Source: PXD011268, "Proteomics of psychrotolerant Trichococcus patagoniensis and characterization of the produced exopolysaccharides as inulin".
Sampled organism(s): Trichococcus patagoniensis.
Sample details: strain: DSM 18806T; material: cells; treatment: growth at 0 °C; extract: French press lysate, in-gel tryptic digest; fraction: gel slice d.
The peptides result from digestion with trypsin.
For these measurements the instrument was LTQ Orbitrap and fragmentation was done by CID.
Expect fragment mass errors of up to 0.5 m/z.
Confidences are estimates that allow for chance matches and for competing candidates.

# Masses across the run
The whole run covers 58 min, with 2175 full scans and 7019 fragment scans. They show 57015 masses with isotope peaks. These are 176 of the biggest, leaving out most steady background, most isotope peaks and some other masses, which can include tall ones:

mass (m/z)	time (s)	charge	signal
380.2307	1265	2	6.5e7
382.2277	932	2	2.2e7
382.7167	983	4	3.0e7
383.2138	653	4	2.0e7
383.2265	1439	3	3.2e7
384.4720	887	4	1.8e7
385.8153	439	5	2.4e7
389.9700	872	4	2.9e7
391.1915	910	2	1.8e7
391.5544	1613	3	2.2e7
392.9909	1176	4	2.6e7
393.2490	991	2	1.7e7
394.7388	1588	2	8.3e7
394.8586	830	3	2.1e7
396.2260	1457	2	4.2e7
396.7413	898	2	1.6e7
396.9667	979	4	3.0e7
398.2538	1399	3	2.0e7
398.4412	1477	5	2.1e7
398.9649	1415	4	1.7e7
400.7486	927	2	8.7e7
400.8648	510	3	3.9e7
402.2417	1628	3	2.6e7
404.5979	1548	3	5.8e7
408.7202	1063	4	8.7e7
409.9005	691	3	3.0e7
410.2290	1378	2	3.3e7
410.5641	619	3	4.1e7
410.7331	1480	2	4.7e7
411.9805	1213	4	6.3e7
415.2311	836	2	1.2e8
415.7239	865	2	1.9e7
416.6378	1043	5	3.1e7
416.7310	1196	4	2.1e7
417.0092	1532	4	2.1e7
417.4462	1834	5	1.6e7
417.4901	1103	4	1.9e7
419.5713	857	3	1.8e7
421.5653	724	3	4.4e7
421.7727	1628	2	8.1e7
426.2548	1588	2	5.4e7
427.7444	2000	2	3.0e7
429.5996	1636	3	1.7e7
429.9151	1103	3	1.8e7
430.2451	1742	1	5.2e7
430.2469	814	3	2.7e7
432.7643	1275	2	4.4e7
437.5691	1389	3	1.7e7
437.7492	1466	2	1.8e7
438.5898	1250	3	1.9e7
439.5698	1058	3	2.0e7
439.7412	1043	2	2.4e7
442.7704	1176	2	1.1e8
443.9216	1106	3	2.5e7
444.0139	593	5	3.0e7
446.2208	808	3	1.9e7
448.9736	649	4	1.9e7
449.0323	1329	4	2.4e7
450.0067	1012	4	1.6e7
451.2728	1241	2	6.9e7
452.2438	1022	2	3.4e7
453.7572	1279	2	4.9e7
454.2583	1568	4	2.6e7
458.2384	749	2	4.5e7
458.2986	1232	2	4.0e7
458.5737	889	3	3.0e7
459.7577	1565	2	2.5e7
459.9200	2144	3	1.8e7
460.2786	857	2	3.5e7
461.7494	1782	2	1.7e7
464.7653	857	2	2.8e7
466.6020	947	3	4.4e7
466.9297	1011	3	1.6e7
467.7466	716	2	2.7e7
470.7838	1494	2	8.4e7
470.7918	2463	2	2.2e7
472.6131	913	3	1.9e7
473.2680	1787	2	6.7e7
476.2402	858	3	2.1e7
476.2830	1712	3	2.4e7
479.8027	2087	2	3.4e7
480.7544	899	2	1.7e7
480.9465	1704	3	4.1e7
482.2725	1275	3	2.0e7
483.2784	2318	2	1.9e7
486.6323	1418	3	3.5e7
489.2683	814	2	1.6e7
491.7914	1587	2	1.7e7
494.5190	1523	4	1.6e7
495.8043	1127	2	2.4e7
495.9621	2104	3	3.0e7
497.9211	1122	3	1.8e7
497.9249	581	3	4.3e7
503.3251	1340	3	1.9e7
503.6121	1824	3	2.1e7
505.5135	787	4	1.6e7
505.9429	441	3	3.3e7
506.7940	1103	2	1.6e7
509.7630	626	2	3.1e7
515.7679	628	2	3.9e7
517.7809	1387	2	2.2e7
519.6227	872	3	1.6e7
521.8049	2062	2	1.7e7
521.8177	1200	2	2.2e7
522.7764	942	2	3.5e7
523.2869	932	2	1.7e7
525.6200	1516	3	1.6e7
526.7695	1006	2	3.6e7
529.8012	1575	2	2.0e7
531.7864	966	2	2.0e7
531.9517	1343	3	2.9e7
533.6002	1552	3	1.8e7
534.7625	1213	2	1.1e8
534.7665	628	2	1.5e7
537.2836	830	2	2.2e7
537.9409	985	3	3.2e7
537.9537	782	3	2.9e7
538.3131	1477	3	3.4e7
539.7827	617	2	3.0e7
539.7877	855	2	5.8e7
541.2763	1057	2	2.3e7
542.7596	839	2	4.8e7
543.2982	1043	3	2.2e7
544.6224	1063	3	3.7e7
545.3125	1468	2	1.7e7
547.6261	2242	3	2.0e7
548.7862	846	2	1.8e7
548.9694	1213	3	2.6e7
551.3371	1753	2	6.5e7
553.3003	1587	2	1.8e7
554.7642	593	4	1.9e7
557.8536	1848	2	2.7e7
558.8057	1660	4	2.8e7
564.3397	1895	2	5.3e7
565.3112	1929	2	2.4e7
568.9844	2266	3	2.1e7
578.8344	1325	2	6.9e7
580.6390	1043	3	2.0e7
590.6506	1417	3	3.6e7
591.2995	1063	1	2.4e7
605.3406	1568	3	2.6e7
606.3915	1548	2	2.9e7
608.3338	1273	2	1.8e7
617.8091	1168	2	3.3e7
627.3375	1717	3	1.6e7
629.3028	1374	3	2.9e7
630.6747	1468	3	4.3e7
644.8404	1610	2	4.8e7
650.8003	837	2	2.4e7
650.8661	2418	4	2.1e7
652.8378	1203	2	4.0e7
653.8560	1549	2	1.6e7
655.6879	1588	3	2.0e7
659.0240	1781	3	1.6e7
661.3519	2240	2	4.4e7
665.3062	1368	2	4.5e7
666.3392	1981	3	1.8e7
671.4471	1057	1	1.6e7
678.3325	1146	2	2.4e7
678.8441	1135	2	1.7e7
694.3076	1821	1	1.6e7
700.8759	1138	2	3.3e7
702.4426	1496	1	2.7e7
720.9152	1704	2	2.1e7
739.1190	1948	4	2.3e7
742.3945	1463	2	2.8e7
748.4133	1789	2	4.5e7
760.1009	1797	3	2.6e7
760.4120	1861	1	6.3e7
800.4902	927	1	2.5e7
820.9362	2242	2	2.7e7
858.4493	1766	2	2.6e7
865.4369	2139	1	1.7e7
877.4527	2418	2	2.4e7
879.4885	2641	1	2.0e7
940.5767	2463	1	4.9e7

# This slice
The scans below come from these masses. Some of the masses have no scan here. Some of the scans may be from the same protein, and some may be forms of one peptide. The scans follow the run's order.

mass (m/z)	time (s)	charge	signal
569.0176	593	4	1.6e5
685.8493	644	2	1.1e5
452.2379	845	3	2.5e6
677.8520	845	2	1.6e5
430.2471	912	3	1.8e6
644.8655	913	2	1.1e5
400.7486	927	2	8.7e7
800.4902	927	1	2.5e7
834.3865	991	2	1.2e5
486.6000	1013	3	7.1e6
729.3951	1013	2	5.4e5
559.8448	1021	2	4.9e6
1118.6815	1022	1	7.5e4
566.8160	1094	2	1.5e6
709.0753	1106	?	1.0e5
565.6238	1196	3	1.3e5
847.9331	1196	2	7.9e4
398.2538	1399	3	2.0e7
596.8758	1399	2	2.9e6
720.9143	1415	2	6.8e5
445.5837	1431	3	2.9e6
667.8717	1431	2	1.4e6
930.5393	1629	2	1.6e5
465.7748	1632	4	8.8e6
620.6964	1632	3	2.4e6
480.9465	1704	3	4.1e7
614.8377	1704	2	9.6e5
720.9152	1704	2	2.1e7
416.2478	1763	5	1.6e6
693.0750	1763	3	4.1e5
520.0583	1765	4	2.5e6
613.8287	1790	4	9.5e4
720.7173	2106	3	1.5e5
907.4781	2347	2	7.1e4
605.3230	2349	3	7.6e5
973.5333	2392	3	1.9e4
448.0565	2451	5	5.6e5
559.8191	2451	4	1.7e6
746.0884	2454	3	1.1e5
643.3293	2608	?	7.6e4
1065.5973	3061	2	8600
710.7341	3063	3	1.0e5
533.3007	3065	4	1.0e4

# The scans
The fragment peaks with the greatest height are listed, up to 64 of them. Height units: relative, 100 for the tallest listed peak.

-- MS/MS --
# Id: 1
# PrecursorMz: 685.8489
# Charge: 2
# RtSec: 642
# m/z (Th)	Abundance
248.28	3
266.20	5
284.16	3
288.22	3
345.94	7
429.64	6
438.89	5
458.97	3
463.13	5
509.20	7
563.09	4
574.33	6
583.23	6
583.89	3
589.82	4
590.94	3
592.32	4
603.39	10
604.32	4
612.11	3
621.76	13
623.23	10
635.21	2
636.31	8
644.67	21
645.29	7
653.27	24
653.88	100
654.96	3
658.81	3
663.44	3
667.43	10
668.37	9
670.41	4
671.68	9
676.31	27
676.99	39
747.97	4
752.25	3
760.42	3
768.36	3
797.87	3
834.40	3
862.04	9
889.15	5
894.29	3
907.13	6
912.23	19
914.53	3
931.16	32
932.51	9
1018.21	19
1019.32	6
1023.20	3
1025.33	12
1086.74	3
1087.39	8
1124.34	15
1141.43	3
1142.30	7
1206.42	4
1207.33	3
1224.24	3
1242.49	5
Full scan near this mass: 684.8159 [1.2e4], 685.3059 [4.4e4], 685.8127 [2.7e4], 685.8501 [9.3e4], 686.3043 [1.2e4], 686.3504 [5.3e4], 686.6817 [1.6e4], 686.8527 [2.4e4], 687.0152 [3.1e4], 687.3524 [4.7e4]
Interpretation: VM[Oxidation]VIC[Carbamidomethyl]ENPKHK - 99%
Protein: Large ribosomal subunit protein bL36 (rpmJ, A0A2T5IP80)
Peak labels:
509.20  y4
623.23  y5
752.25  y6
912.23  y7
1025.33  y8
1124.34  y9
636.31  y10++
345.94  b3
458.97  b4
1087.39  b9
894.29  y7-H2O
1206.42  b10-H2O
676.99  prec-H2O++

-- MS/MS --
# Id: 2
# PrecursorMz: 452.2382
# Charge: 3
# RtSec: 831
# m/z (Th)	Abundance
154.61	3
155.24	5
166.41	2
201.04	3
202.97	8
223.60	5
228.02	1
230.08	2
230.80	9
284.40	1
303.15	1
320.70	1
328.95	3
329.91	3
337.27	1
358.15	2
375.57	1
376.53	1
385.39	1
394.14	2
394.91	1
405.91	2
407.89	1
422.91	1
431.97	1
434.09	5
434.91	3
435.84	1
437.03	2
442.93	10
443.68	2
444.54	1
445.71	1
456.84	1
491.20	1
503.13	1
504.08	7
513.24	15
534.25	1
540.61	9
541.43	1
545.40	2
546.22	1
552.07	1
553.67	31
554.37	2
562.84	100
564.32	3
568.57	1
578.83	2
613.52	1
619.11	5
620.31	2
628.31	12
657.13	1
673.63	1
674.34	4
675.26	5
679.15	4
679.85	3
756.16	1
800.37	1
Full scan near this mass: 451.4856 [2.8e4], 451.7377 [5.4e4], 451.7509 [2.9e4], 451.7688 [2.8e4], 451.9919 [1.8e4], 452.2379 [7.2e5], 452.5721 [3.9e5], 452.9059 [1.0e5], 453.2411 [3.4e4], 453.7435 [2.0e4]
Interpretation: VMVIC[Carbamidomethyl]ENPKHK - 98%
Protein: Large ribosomal subunit protein bL36 (rpmJ, A0A2T5IP80)
Peak labels:
513.24  y8++
562.84  y9++
628.31  y10++
230.80  b2
442.93  b4
504.08  y8-H2O++
553.67  y9-H2O++
619.11  y10-H2O++
202.97  a2

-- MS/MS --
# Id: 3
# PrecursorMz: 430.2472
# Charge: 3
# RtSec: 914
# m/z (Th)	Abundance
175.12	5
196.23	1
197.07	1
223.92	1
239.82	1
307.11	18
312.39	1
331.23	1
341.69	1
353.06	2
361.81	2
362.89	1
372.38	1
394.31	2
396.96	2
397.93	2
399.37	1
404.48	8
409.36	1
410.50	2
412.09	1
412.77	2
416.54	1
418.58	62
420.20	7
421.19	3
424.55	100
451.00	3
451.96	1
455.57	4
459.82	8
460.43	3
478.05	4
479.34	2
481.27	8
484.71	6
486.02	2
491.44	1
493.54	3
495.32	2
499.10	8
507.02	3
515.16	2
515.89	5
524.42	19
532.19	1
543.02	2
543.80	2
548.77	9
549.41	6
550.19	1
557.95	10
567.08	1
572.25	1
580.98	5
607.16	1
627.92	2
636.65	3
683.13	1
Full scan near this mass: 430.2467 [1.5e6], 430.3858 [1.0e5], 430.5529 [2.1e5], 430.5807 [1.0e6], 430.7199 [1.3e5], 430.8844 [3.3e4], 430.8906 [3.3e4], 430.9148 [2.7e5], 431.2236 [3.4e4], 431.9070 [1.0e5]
Interpretation: QLENRVAFRR - 99%
Protein: Small ribosomal subunit protein uS3 (rpsC, A0A2T5IP89)
Peak labels:
175.12  y1
549.41  y4
459.82  y7++
307.11  y7+++
524.42  y8++
580.98  y9++
557.95  b9++
548.77  b9-H2O++
424.55  prec-H2O+++

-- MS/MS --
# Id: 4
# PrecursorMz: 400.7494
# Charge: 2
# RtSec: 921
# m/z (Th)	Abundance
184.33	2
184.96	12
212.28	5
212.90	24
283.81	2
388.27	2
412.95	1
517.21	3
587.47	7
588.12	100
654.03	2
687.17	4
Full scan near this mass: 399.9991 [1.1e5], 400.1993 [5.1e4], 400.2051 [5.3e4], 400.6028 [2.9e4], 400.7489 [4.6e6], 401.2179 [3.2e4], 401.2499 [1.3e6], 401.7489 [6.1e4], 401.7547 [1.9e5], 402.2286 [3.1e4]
Interpretation: LVAEGIAK - 99%
Protein: Small ribosomal subunit protein uS3 (rpsC, A0A2T5IP89)
Peak labels:
517.21  y5
588.12  y6
687.17  y7
212.90  b2
412.95  b4
184.96  a2

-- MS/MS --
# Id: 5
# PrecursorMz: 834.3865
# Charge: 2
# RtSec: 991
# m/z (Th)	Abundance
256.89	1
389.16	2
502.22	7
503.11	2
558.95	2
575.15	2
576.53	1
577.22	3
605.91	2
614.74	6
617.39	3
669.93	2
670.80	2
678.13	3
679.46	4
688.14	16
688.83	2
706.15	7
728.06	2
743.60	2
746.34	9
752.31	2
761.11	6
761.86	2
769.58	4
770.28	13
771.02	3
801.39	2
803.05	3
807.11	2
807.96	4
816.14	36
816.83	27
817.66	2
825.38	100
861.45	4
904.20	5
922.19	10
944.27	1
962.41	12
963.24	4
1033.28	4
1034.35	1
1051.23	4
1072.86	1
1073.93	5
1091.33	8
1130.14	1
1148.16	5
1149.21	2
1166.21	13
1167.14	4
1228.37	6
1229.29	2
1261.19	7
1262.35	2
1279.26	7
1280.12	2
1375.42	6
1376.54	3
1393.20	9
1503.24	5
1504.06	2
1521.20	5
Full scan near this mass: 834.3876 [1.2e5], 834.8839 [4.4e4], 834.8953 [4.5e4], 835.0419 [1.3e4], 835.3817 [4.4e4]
Interpretation: EYFHETDEDINKK - 99%
Protein: Triosephosphate isomerase (tpiA, A0A2T5IN60)
Peak labels:
502.22  y4
617.39  y5
746.34  y6
962.41  y8
1091.33  y9
1228.37  y10
614.74  y10++
770.28  y12++
577.22  b4
706.15  b5
807.11  b6
922.19  b7
1051.23  b8
1166.21  b9
1279.26  b10
1393.20  b11
904.20  b7-H2O
1033.28  b8-H2O
1148.16  b9-H2O
1261.19  b10-H2O
678.13  a5
688.14  b5-H2O or y11++
825.38  prec-H2O++
503.11  y4 M+1
963.24  y8 M+1
1034.35  b8-H2O M+1
1149.21  b9-H2O M+1
1167.14  b9 M+1
1229.29  y10 M+1
1262.35  b10-H2O M+1
1280.12  b10 M+1

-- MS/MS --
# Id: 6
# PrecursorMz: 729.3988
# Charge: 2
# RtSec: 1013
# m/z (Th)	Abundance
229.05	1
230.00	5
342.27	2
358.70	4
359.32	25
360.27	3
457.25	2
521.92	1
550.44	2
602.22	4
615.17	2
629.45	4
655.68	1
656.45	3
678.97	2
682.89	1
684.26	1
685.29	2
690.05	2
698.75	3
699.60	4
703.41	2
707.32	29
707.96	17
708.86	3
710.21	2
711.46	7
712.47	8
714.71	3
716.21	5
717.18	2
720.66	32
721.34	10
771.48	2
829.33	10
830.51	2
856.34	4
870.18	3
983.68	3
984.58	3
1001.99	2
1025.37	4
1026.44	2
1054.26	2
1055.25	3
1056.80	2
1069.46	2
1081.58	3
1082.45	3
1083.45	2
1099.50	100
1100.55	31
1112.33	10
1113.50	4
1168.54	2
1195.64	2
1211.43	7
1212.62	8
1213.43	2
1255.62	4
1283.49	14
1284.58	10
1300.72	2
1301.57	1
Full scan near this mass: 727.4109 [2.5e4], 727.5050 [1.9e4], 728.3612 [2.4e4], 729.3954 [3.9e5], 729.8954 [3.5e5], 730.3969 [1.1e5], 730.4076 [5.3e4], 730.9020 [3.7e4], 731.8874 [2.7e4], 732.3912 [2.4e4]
Interpretation: TQVSGRLNGADIAR - 99%
Protein: Small ribosomal subunit protein uS3 (rpsC, A0A2T5IP89)
Peak labels:
359.32  y3
602.22  y6
716.21  y7
358.70  y7++
829.33  y8
230.00  b2
629.45  b6
856.34  b8
1099.50  b11
1212.62  b12
1283.49  b13
1025.37  y10-NH3
1112.33  y11-NH3
1211.43  y12-NH3
1081.58  b11-H2O
1195.64  b12-NH3
1255.62  a13
720.66  prec-H2O++
721.34  prec-NH3++
360.27  y3 M+1
717.18  y7 M+1
830.51  y8 M+1
1026.44  y10-NH3 M+1
1100.55  b11 M+1
1113.50  y11-NH3 M+1
1213.43  b12 M+1
1284.58  b13 M+1

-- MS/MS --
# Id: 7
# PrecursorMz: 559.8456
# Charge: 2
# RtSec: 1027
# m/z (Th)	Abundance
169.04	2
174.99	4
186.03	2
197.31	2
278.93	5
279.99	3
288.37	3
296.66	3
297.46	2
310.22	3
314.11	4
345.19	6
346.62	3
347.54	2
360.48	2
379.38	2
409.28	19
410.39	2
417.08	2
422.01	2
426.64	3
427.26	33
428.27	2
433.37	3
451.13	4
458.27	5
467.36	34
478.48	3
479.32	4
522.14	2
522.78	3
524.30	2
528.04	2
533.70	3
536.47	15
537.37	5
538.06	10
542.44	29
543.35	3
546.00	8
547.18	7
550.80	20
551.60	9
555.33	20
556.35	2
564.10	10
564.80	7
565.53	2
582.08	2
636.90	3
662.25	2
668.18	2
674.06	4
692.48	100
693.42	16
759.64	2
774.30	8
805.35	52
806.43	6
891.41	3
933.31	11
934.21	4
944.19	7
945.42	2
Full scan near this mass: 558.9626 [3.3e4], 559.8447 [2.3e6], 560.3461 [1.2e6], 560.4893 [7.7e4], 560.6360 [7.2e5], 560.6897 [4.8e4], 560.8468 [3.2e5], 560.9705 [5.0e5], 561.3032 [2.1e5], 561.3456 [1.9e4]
Interpretation: GQKIHPLGLR - 99%
Protein: Small ribosomal subunit protein uS3 (rpsC, A0A2T5IP89)
Peak labels:
174.99  y1
345.19  y3
458.27  y4
555.33  y5
692.48  y6
346.62  y6++
805.35  y7
933.31  y8
467.36  y8++
186.03  b2
314.11  b3
427.26  b4
564.10  b5
774.30  b7
169.04  b2-NH3
409.28  b4-H2O
550.80  prec-H2O++
410.39  b4-H2O M+1
428.27  b4 M+1
556.35  y5 M+1
693.42  y6 M+1
806.43  y7 M+1
934.21  y8 M+1

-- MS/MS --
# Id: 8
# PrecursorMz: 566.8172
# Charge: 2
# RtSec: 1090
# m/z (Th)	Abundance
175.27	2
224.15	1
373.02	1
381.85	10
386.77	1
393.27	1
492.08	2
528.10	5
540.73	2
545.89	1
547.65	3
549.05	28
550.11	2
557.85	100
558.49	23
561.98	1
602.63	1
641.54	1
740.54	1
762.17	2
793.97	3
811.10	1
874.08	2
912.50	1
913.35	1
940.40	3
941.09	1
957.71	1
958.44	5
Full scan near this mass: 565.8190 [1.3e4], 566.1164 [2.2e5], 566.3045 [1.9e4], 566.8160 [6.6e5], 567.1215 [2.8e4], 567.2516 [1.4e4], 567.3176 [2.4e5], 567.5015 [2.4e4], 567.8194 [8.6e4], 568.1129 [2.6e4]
Interpretation: QLENRVAFR - 99%
Protein: Small ribosomal subunit protein uS3 (rpsC, A0A2T5IP89)
Peak labels:
381.85  y6++
958.44  b8
940.40  b8-H2O
557.85  prec-H2O++

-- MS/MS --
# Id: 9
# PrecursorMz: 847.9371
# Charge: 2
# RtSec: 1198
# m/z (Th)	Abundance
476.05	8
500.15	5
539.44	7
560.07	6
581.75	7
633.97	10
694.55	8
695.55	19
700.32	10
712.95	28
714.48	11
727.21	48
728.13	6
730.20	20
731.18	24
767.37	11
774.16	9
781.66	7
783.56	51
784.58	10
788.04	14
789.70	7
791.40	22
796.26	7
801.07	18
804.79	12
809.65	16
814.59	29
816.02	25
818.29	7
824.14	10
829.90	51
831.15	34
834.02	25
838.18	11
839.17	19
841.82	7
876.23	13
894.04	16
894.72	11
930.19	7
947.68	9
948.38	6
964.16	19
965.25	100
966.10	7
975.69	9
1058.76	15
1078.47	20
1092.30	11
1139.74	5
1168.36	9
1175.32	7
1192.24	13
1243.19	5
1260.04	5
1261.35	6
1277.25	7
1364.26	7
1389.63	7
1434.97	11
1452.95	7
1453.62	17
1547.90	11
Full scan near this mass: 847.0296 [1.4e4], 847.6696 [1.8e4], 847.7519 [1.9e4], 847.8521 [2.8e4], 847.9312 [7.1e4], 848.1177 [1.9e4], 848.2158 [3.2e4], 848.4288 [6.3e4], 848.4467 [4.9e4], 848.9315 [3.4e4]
Interpretation: IQNM[Oxidation]NIAYQGQSAIK - 99%
Protein: Iron/zinc/copper transport system ATP-binding protein (C8U37_10530, A0A2T5IMT5)
Peak labels:
731.18  y7
894.04  y8
965.25  y9
1078.47  y10
1192.24  y11
1453.62  y13
727.21  y13++
791.40  y14++
730.20  b6
801.07  b7
964.16  b8
1092.30  b9
1277.25  b11
1364.26  b12
876.23  y8-H2O
948.38  y9-NH3
1175.32  y11-NH3
712.95  b6-NH3
966.10  y9 M+1

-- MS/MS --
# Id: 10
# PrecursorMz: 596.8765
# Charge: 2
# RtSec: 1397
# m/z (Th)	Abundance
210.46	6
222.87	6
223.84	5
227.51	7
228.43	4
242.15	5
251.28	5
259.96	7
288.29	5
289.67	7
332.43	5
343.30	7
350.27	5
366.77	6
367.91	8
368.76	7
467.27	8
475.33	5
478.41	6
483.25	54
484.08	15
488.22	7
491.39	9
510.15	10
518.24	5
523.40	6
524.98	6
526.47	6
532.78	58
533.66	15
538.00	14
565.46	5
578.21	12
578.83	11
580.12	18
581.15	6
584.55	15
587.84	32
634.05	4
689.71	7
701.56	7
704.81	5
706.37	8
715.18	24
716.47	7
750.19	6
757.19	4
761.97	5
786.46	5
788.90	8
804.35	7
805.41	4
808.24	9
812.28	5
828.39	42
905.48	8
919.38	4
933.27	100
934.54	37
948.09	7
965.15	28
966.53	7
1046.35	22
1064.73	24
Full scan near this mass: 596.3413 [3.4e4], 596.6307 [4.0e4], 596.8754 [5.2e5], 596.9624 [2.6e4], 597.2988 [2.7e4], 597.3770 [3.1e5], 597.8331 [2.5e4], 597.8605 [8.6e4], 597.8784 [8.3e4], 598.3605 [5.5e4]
Interpretation: KVHINIVEIK - 99%
Protein: Small ribosomal subunit protein uS3 (rpsC, A0A2T5IP89)
Peak labels:
259.96  y2
488.22  y4
715.18  y6
828.39  y7
965.15  y8
483.25  y8++
532.78  y9++
804.35  b7
933.27  b8
467.27  b8++
1046.35  b9
587.84  prec-H2O++
805.41  b7 M+1

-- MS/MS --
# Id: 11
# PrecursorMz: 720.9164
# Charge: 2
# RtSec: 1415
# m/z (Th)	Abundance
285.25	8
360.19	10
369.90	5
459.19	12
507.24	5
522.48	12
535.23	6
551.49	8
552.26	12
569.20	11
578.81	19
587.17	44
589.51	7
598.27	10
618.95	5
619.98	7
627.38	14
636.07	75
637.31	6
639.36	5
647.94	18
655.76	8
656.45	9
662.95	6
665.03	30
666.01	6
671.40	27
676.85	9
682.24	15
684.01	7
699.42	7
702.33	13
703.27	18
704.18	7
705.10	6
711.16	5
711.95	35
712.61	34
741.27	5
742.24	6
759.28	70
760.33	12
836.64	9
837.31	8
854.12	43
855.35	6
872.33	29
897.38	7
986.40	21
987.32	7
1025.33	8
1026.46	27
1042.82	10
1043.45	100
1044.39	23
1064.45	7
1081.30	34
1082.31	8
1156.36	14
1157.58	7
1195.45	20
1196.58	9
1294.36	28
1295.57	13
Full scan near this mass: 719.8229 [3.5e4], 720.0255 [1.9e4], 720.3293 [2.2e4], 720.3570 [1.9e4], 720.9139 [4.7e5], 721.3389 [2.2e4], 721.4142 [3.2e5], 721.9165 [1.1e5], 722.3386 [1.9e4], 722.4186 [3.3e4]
Interpretation: IAVLGDIRELGER - 60%; or something else - 40%
Protein: UDP-N-acetylmuramoyl-tripeptide--D-alanyl-D-alanine ligase (murF, A0A2T5IF31), if the peptide is right
Peak labels:
759.28  y6
872.33  y7
569.20  b6
682.24  b7
741.27  y6-H2O
742.24  y6-NH3
1026.46  y9-H2O
711.95  prec-H2O++
712.61  prec-NH3++
760.33  y6 M+1

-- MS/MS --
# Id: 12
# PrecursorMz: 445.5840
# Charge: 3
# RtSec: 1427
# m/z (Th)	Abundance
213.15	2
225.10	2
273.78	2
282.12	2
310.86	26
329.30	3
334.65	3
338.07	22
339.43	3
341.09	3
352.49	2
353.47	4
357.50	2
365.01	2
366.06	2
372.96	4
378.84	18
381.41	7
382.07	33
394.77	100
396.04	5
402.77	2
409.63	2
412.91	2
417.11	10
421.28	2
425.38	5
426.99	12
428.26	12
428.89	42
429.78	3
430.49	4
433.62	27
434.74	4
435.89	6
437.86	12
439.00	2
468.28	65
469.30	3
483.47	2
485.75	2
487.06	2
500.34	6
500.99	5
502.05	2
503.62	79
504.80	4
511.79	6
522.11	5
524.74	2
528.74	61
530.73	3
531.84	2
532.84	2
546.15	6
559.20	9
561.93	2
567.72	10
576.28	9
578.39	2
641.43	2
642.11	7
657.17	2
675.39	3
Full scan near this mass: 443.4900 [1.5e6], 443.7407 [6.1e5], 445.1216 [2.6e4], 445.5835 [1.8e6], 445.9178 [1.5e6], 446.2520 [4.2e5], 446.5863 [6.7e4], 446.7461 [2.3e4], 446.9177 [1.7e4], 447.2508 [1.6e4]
Interpretation: EAQAFIEAVKTK - 99%
Protein: Triosephosphate isomerase (tpiA, A0A2T5IN60)
Peak labels:
675.39  y6
338.07  y6++
394.77  y7++
468.28  y8++
503.62  y9++
567.72  y10++

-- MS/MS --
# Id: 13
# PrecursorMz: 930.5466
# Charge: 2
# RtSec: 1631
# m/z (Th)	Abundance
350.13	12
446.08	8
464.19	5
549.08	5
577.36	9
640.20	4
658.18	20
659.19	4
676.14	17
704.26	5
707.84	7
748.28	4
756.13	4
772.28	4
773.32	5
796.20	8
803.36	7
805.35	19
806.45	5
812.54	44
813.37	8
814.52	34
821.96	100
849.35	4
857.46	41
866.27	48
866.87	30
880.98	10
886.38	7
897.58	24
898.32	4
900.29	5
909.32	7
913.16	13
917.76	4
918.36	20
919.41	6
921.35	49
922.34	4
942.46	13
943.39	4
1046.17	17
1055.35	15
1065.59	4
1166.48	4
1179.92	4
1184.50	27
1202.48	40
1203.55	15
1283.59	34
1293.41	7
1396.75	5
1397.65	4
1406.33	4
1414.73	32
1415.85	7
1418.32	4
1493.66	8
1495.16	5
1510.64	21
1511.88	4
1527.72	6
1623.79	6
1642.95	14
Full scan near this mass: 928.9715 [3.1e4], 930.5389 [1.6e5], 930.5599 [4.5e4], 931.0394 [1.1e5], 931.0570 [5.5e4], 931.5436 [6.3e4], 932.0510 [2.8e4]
Interpretation: VHINIVEIKRPDLDAK - 99%
Protein: Small ribosomal subunit protein uS3 (rpsC, A0A2T5IP89)
Peak labels:
658.18  y6
814.52  y7
942.46  y8
1055.35  y9
1184.50  y10
1283.59  y11
1510.64  y13
1623.79  y14
812.54  y14++
880.98  y15++
350.13  b3
464.19  b4
577.36  b5
676.14  b6
805.35  b7
918.36  b8
1202.48  b10
1414.73  b12
1527.72  b13
1642.95  b14
821.96  b14++
857.46  b15++
640.20  y6-H2O
796.20  y7-H2O
1166.48  y10-H2O
1493.66  y13-NH3
900.29  b8-H2O
549.08  a5
921.35  prec-H2O++
806.45  b7 M+1
919.41  b8 M+1
943.39  y8 M+1
1203.55  b10 M+1
1415.85  b12 M+1

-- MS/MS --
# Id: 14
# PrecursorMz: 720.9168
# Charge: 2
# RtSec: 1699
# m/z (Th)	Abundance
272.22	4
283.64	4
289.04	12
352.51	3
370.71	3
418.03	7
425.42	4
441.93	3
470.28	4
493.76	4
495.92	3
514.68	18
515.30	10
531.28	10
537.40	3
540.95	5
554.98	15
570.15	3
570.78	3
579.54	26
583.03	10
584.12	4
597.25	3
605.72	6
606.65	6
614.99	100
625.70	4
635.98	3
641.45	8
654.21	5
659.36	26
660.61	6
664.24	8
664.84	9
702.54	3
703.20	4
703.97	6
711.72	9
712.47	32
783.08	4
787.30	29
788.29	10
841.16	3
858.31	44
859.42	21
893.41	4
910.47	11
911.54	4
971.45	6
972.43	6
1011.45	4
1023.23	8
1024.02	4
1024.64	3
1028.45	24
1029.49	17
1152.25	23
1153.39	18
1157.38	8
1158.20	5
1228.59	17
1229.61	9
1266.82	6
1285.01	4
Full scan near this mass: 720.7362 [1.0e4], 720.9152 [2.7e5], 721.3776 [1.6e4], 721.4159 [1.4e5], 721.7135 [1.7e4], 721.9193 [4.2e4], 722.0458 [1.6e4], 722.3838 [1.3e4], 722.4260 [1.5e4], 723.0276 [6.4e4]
Interpretation: LVAEGIAKQLENR - 99%
Protein: Small ribosomal subunit protein uS3 (rpsC, A0A2T5IP89)
Peak labels:
289.04  y2
418.03  y3
531.28  y4
659.36  y5
787.30  y6
858.31  y7
971.45  y8
1028.45  y9
514.68  y9++
1157.38  y10
579.54  y10++
1228.59  y11
614.99  y11++
664.24  y12++
470.28  b5
583.03  b6
654.21  b7
910.47  b9
1011.45  y9-NH3
893.41  b9-NH3
711.72  prec-H2O++
584.12  b6 M+1
788.29  y6 M+1
859.42  y7 M+1
911.54  b9 M+1
1029.49  y9 M+1
1158.20  y10 M+1
1229.61  y11 M+1

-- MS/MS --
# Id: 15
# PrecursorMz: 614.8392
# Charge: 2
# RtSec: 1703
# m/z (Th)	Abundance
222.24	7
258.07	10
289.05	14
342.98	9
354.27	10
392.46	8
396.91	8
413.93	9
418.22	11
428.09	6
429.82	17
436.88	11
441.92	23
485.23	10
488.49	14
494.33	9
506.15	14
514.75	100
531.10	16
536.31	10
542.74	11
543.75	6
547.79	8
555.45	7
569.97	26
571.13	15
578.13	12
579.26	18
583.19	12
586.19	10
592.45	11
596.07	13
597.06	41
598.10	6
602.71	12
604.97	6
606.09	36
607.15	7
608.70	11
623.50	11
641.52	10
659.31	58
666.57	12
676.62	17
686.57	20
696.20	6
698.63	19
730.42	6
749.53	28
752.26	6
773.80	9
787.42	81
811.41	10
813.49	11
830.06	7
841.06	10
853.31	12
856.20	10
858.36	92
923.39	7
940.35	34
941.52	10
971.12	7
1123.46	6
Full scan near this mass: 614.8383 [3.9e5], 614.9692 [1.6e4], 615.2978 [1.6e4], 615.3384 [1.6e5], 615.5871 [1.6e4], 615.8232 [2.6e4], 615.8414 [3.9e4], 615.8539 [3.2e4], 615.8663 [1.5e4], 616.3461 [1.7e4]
Against scan 14, the neutral mass is about 212.16 Da lighter. The two peak together, so the shorter may have broken off the longer in the ion source. Recurring here: that scan's y2, y3, y4, y5, y6, y7, y9++ and y10++. Moved by the same mass: that scan's b5 to 258.07 (b3 here).
Interpretation: AEGIAKQLENR - 99%
Protein: Small ribosomal subunit protein uS3 (rpsC, A0A2T5IP89)
Peak labels:
289.05  y2
418.22  y3
531.10  y4
659.31  y5
787.42  y6
858.36  y7
429.82  y7++
514.75  y9++
579.26  y10++
258.07  b3
811.41  b8
940.35  b9
923.39  b9-NH3
342.98  a4
606.09  prec-H2O++
941.52  b9 M+1

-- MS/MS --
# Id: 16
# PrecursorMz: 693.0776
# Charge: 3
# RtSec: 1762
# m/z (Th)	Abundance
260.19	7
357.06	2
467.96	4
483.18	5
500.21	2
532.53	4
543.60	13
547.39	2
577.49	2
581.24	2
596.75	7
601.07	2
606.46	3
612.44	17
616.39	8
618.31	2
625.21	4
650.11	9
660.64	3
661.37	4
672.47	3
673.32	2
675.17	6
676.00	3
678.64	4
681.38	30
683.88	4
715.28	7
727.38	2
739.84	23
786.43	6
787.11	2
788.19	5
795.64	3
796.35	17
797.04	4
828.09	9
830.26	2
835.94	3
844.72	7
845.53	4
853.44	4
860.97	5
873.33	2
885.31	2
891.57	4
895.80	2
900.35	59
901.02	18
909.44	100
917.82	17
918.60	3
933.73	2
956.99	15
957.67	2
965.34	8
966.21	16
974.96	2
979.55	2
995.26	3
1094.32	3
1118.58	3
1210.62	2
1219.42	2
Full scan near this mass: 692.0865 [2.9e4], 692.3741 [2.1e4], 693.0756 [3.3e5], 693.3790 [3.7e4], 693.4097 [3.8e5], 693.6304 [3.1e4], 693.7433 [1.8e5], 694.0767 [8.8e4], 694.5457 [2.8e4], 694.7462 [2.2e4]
Against scan 10, this peptide measures about 884.47 Da heavier. Recurring here: scan 10's y2, y6, y7, y8 and y8++. Moved by the same mass, divided by the ion's charge: that scan's b8++ to 909.44 (b16++ here).
Interpretation: ELNELTGKKVHINIVEIK - 99%
Protein: Small ribosomal subunit protein uS3 (rpsC, A0A2T5IP89)
Peak labels:
260.19  y2
715.28  y6
828.09  y7
965.34  y8
483.18  y8++
596.75  y10++
739.84  y13++
796.35  y14++
860.97  y15++
917.82  y16++
612.44  y16+++
650.11  y17+++
357.06  b3
885.31  b8
625.21  b11++
909.44  b16++
467.96  b4-H2O
900.35  b16-H2O++
956.99  b17-H2O++
966.21  b17++ or y17-NH3++

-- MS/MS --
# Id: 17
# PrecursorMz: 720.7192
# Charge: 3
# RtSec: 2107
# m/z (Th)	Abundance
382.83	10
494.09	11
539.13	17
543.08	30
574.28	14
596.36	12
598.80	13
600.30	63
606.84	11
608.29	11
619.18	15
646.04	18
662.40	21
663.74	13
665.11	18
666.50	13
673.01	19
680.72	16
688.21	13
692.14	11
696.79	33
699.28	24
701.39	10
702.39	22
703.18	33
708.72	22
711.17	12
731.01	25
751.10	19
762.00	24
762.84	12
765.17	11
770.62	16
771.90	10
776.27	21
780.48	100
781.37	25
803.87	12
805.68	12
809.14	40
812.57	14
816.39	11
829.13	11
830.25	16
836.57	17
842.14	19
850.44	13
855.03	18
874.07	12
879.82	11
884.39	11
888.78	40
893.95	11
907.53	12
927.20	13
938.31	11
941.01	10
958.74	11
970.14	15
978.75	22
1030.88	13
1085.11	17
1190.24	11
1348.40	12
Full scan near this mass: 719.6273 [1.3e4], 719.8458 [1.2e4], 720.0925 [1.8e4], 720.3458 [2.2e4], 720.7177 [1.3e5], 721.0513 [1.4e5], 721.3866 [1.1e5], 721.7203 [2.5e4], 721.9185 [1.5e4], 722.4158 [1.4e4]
Interpretation: DATLAFESNKLTGIVGPNGAGK - 99%
Protein: Iron/zinc/copper transport system ATP-binding protein (C8U37_10530, A0A2T5IMT5)
Peak labels:
543.08  y6
600.30  y7
699.28  y8
812.57  y9
619.18  b6
780.48  b15++
809.14  b16++
771.90  b15-H2O++ or y16++

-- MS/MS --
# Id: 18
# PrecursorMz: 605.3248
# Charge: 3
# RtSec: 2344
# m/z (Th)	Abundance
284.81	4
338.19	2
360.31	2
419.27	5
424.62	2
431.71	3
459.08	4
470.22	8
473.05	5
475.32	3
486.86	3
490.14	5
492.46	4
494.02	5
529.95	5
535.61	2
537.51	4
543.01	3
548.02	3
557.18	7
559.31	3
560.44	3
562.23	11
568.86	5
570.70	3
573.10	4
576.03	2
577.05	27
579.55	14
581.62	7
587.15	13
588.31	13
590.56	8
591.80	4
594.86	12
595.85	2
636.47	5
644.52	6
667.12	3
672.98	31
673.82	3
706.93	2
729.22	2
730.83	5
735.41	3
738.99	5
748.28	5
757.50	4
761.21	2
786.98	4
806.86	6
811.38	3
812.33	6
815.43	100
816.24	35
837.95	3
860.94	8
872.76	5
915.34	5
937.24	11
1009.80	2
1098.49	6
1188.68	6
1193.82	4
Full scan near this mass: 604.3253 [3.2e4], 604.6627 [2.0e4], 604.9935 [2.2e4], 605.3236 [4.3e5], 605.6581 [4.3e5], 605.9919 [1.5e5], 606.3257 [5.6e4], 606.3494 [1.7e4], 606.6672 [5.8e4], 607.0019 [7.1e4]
Interpretation: ALGDLGVDYVIIGHSER - 99%
Protein: Triosephosphate isomerase (tpiA, A0A2T5IN60)
Peak labels:
537.51  y9++
1188.68  y10
594.86  y10++
672.98  y12++
786.98  y14++
815.43  y15++
470.22  b5

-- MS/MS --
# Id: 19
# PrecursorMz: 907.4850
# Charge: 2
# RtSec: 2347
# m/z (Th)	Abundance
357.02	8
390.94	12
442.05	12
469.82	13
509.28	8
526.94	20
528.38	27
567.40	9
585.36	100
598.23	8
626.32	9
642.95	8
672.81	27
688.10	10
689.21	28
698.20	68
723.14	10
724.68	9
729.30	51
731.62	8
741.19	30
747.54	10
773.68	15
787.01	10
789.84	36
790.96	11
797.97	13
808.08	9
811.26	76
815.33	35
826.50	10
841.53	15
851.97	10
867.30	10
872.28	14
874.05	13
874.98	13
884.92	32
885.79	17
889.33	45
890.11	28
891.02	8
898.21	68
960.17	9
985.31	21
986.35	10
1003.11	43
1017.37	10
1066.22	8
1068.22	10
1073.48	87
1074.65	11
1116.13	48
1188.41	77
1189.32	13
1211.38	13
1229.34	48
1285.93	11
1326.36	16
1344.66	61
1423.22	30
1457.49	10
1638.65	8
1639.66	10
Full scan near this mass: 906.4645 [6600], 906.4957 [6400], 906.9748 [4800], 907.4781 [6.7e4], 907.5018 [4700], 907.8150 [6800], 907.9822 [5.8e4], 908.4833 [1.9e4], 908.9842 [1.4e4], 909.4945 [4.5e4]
Same neutral mass as scan 18, in a different charge state and at about the same time. Shared peaks include scan 18's y10, y12++, y14++ and y15++.
Interpretation: ALGDLGVDYVIIGHSER - 99%
Protein: Triosephosphate isomerase (tpiA, A0A2T5IN60)
Peak labels:
390.94  y3
585.36  y5
698.20  y6
811.26  y7
1073.48  y9
1188.41  y10
1344.66  y12
672.81  y12++
1457.49  y13
729.30  y13++
787.01  y14++
815.33  y15++
357.02  b4
526.94  b6
626.32  b7
741.19  b8
1003.11  b10
1229.34  b12
1639.66  b16
509.28  b6-H2O
723.14  b8-H2O
985.31  b10-H2O
1211.38  b12-H2O
442.05  a5
598.23  a7
898.21  prec-H2O++
986.35  b10-H2O M+1
1074.65  y9 M+1
1189.32  y10 M+1

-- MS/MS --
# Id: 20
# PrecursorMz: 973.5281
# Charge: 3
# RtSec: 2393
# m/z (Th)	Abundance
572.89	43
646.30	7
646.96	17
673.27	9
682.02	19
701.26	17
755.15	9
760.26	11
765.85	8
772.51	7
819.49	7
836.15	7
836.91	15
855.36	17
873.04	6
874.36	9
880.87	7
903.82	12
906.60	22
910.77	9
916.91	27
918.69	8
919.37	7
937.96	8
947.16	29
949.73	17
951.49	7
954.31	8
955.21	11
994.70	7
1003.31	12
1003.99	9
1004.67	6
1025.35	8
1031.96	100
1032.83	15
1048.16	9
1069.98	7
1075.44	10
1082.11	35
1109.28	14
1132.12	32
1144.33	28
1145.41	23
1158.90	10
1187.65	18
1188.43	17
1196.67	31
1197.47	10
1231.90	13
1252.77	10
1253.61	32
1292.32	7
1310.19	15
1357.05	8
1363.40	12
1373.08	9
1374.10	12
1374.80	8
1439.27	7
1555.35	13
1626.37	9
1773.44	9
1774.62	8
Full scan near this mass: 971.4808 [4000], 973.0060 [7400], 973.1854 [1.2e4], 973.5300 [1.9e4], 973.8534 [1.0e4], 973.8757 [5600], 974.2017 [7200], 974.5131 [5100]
Interpretation: AVELLETVGLSEKADAFPSSLSGGQKQR selected as M+1 - 98%
Protein: Amino acid ABC transporter ATP-binding protein (PAAT family) (C8U37_12314, A0A2T5IBQ3)
Peak labels:
673.27  y6
760.26  y7
1144.33  y11
572.89  y11++
646.30  y12++
903.82  y17++
947.16  y18++
1003.31  y19++
1031.96  y20++
1132.12  y22++
755.15  y22+++
1196.67  y23++
1253.61  y24++
1374.10  y26++
855.36  b8
1025.35  b10
765.85  y15-H2O++
937.96  y18-H2O++
1145.41  y11 M+1

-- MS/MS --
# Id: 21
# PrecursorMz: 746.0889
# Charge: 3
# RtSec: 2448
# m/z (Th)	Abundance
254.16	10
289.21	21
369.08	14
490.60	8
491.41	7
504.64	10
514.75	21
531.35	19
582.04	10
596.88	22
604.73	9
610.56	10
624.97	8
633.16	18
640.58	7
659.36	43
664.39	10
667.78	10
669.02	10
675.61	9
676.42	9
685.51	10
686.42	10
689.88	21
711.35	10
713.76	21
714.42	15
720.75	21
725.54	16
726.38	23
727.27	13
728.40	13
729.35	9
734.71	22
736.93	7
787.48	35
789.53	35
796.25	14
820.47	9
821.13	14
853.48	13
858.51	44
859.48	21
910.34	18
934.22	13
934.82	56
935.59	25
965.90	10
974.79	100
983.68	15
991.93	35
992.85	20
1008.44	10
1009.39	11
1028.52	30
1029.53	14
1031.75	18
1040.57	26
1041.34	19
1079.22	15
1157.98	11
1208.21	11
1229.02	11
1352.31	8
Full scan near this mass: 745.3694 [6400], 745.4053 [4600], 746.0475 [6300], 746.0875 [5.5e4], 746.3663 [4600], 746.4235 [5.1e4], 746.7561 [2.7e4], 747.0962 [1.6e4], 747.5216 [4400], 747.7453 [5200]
Relative to scan 14, the neutral mass is about 795.43 Da heavier. Shared peaks include scan 14's y2, y4, y5, y6, y7, y9 and y12++.
Interpretation: RPDLDAKLVAEGIAKQLENR - 99%
Protein: Small ribosomal subunit protein uS3 (rpsC, A0A2T5IP89)
Peak labels:
289.21  y2
531.35  y4
659.36  y5
787.48  y6
858.51  y7
1028.52  y9
664.39  y12++
820.47  y15++
934.82  y17++
991.93  y18++
1040.57  y19++
254.16  b2
369.08  b3
604.73  b11++
689.88  b13++
725.54  b14++
789.53  b15++
853.48  b16++
910.34  b17++
974.79  b18++
1031.75  b19++ or y19-H2O++
859.48  y7 M+1
1029.53  y9 M+1

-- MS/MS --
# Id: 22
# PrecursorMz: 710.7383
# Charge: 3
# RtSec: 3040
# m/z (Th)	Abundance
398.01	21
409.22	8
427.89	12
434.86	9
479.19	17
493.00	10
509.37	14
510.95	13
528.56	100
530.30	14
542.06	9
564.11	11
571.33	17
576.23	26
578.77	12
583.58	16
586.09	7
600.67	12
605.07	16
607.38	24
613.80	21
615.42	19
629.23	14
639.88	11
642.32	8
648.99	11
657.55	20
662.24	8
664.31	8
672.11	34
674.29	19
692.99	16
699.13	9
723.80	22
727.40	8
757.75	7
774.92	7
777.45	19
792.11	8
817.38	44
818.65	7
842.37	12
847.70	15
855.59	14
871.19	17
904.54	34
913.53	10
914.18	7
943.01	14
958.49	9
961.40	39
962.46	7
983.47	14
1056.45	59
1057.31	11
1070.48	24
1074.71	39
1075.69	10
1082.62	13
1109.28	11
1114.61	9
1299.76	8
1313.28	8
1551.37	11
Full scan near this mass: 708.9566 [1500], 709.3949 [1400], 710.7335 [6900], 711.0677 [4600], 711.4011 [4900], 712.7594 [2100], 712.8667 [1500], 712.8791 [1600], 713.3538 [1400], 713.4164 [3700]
Interpretation: VPAFDKVEAVIGSPALFLEK - 90%
Protein: Triosephosphate isomerase (tpiA, A0A2T5IN60)
Peak labels:
817.38  y7
409.22  y7++
904.54  y8
961.40  y9
1074.71  y10
530.30  b5
479.19  b9++
1056.45  b10
528.56  b10++
657.55  b13++
958.49  y18-H2O++
576.23  b11-H2O++
983.47  b19-H2O++
613.80  b12++ or y12-H2O++
962.46  y9 M+1
1057.31  b10 M+1
1075.69  y10 M+1

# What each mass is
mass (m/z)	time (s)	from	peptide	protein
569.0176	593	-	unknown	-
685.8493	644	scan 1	VM[Oxidation]VIC[Carbamidomethyl]ENPKHK	rpmJ
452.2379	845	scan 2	VMVIC[Carbamidomethyl]ENPKHK	rpmJ
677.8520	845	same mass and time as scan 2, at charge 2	VMVIC[Carbamidomethyl]ENPKHK	rpmJ
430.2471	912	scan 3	QLENRVAFRR	rpsC
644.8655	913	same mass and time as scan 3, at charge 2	QLENRVAFRR	rpsC
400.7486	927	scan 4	LVAEGIAK	rpsC
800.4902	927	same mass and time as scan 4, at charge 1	LVAEGIAK	rpsC
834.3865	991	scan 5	EYFHETDEDINKK	tpiA
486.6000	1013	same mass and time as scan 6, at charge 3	TQVSGRLNGADIAR	rpsC
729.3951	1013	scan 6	TQVSGRLNGADIAR	rpsC
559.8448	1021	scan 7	GQKIHPLGLR	rpsC
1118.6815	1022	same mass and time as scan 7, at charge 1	GQKIHPLGLR	rpsC
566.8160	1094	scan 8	QLENRVAFR	rpsC
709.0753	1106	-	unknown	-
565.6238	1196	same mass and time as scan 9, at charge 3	IQNM[Oxidation]NIAYQGQSAIK	Iron/zinc/copper transport system ATP-binding protein (A0A2T5IMT5)
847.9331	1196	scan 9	IQNM[Oxidation]NIAYQGQSAIK	Iron/zinc/copper transport system ATP-binding protein (A0A2T5IMT5)
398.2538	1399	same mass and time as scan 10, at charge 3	KVHINIVEIK	rpsC
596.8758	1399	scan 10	KVHINIVEIK	rpsC
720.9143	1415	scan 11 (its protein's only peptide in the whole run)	IAVLGDIRELGER (uncertain)	murF, if the peptide is right (rests on one peptide)
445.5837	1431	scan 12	EAQAFIEAVKTK	tpiA
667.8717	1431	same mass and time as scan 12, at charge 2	EAQAFIEAVKTK	tpiA
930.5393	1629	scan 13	VHINIVEIKRPDLDAK	rpsC
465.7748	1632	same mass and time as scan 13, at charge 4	VHINIVEIKRPDLDAK	rpsC
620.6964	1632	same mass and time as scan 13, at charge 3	VHINIVEIKRPDLDAK	rpsC
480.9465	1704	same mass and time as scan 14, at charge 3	LVAEGIAKQLENR	rpsC
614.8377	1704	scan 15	AEGIAKQLENR	rpsC
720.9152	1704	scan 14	LVAEGIAKQLENR	rpsC
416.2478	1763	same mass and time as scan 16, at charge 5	ELNELTGKKVHINIVEIK	rpsC
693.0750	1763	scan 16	ELNELTGKKVHINIVEIK	rpsC
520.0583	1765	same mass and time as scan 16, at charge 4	ELNELTGKKVHINIVEIK	rpsC
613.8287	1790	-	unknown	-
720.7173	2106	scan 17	DATLAFESNKLTGIVGPNGAGK	Iron/zinc/copper transport system ATP-binding protein (A0A2T5IMT5)
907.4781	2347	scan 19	ALGDLGVDYVIIGHSER	tpiA
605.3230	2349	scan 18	ALGDLGVDYVIIGHSER	tpiA
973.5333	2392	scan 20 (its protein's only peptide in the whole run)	AVELLETVGLSEKADAFPSSLSGGQKQR selected as M+1	Amino acid ABC transporter ATP-binding protein (PAAT family) (A0A2T5IBQ3) (rests on one peptide)
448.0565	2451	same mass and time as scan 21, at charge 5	RPDLDAKLVAEGIAKQLENR	rpsC
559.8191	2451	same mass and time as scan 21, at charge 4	RPDLDAKLVAEGIAKQLENR	rpsC
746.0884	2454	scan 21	RPDLDAKLVAEGIAKQLENR	rpsC
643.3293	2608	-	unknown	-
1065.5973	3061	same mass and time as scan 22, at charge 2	VPAFDKVEAVIGSPALFLEK	tpiA
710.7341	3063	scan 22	VPAFDKVEAVIGSPALFLEK	tpiA
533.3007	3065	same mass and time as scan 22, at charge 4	VPAFDKVEAVIGSPALFLEK	tpiA

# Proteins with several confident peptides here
- Scans 3, 4, 6, 7, 8, 10, 13, 14, 15, 16 and 21: 11 peptides of Small ribosomal subunit protein uS3 (rpsC, A0A2T5IP89). These scans cover residues 2-11, 89-131 and 150-163 of its 218 residues.
- Scans 5, 12, 18, 19 and 22: 4 peptides of Triosephosphate isomerase (tpiA, A0A2T5IN60). These scans cover residues 18-49, 82-98 and 100-112 of its 251 residues.
- Scans 9 and 17: 2 peptides of Iron/zinc/copper transport system ATP-binding protein (C8U37_10530, A0A2T5IMT5). These scans cover residues 6-42 of its 249 residues.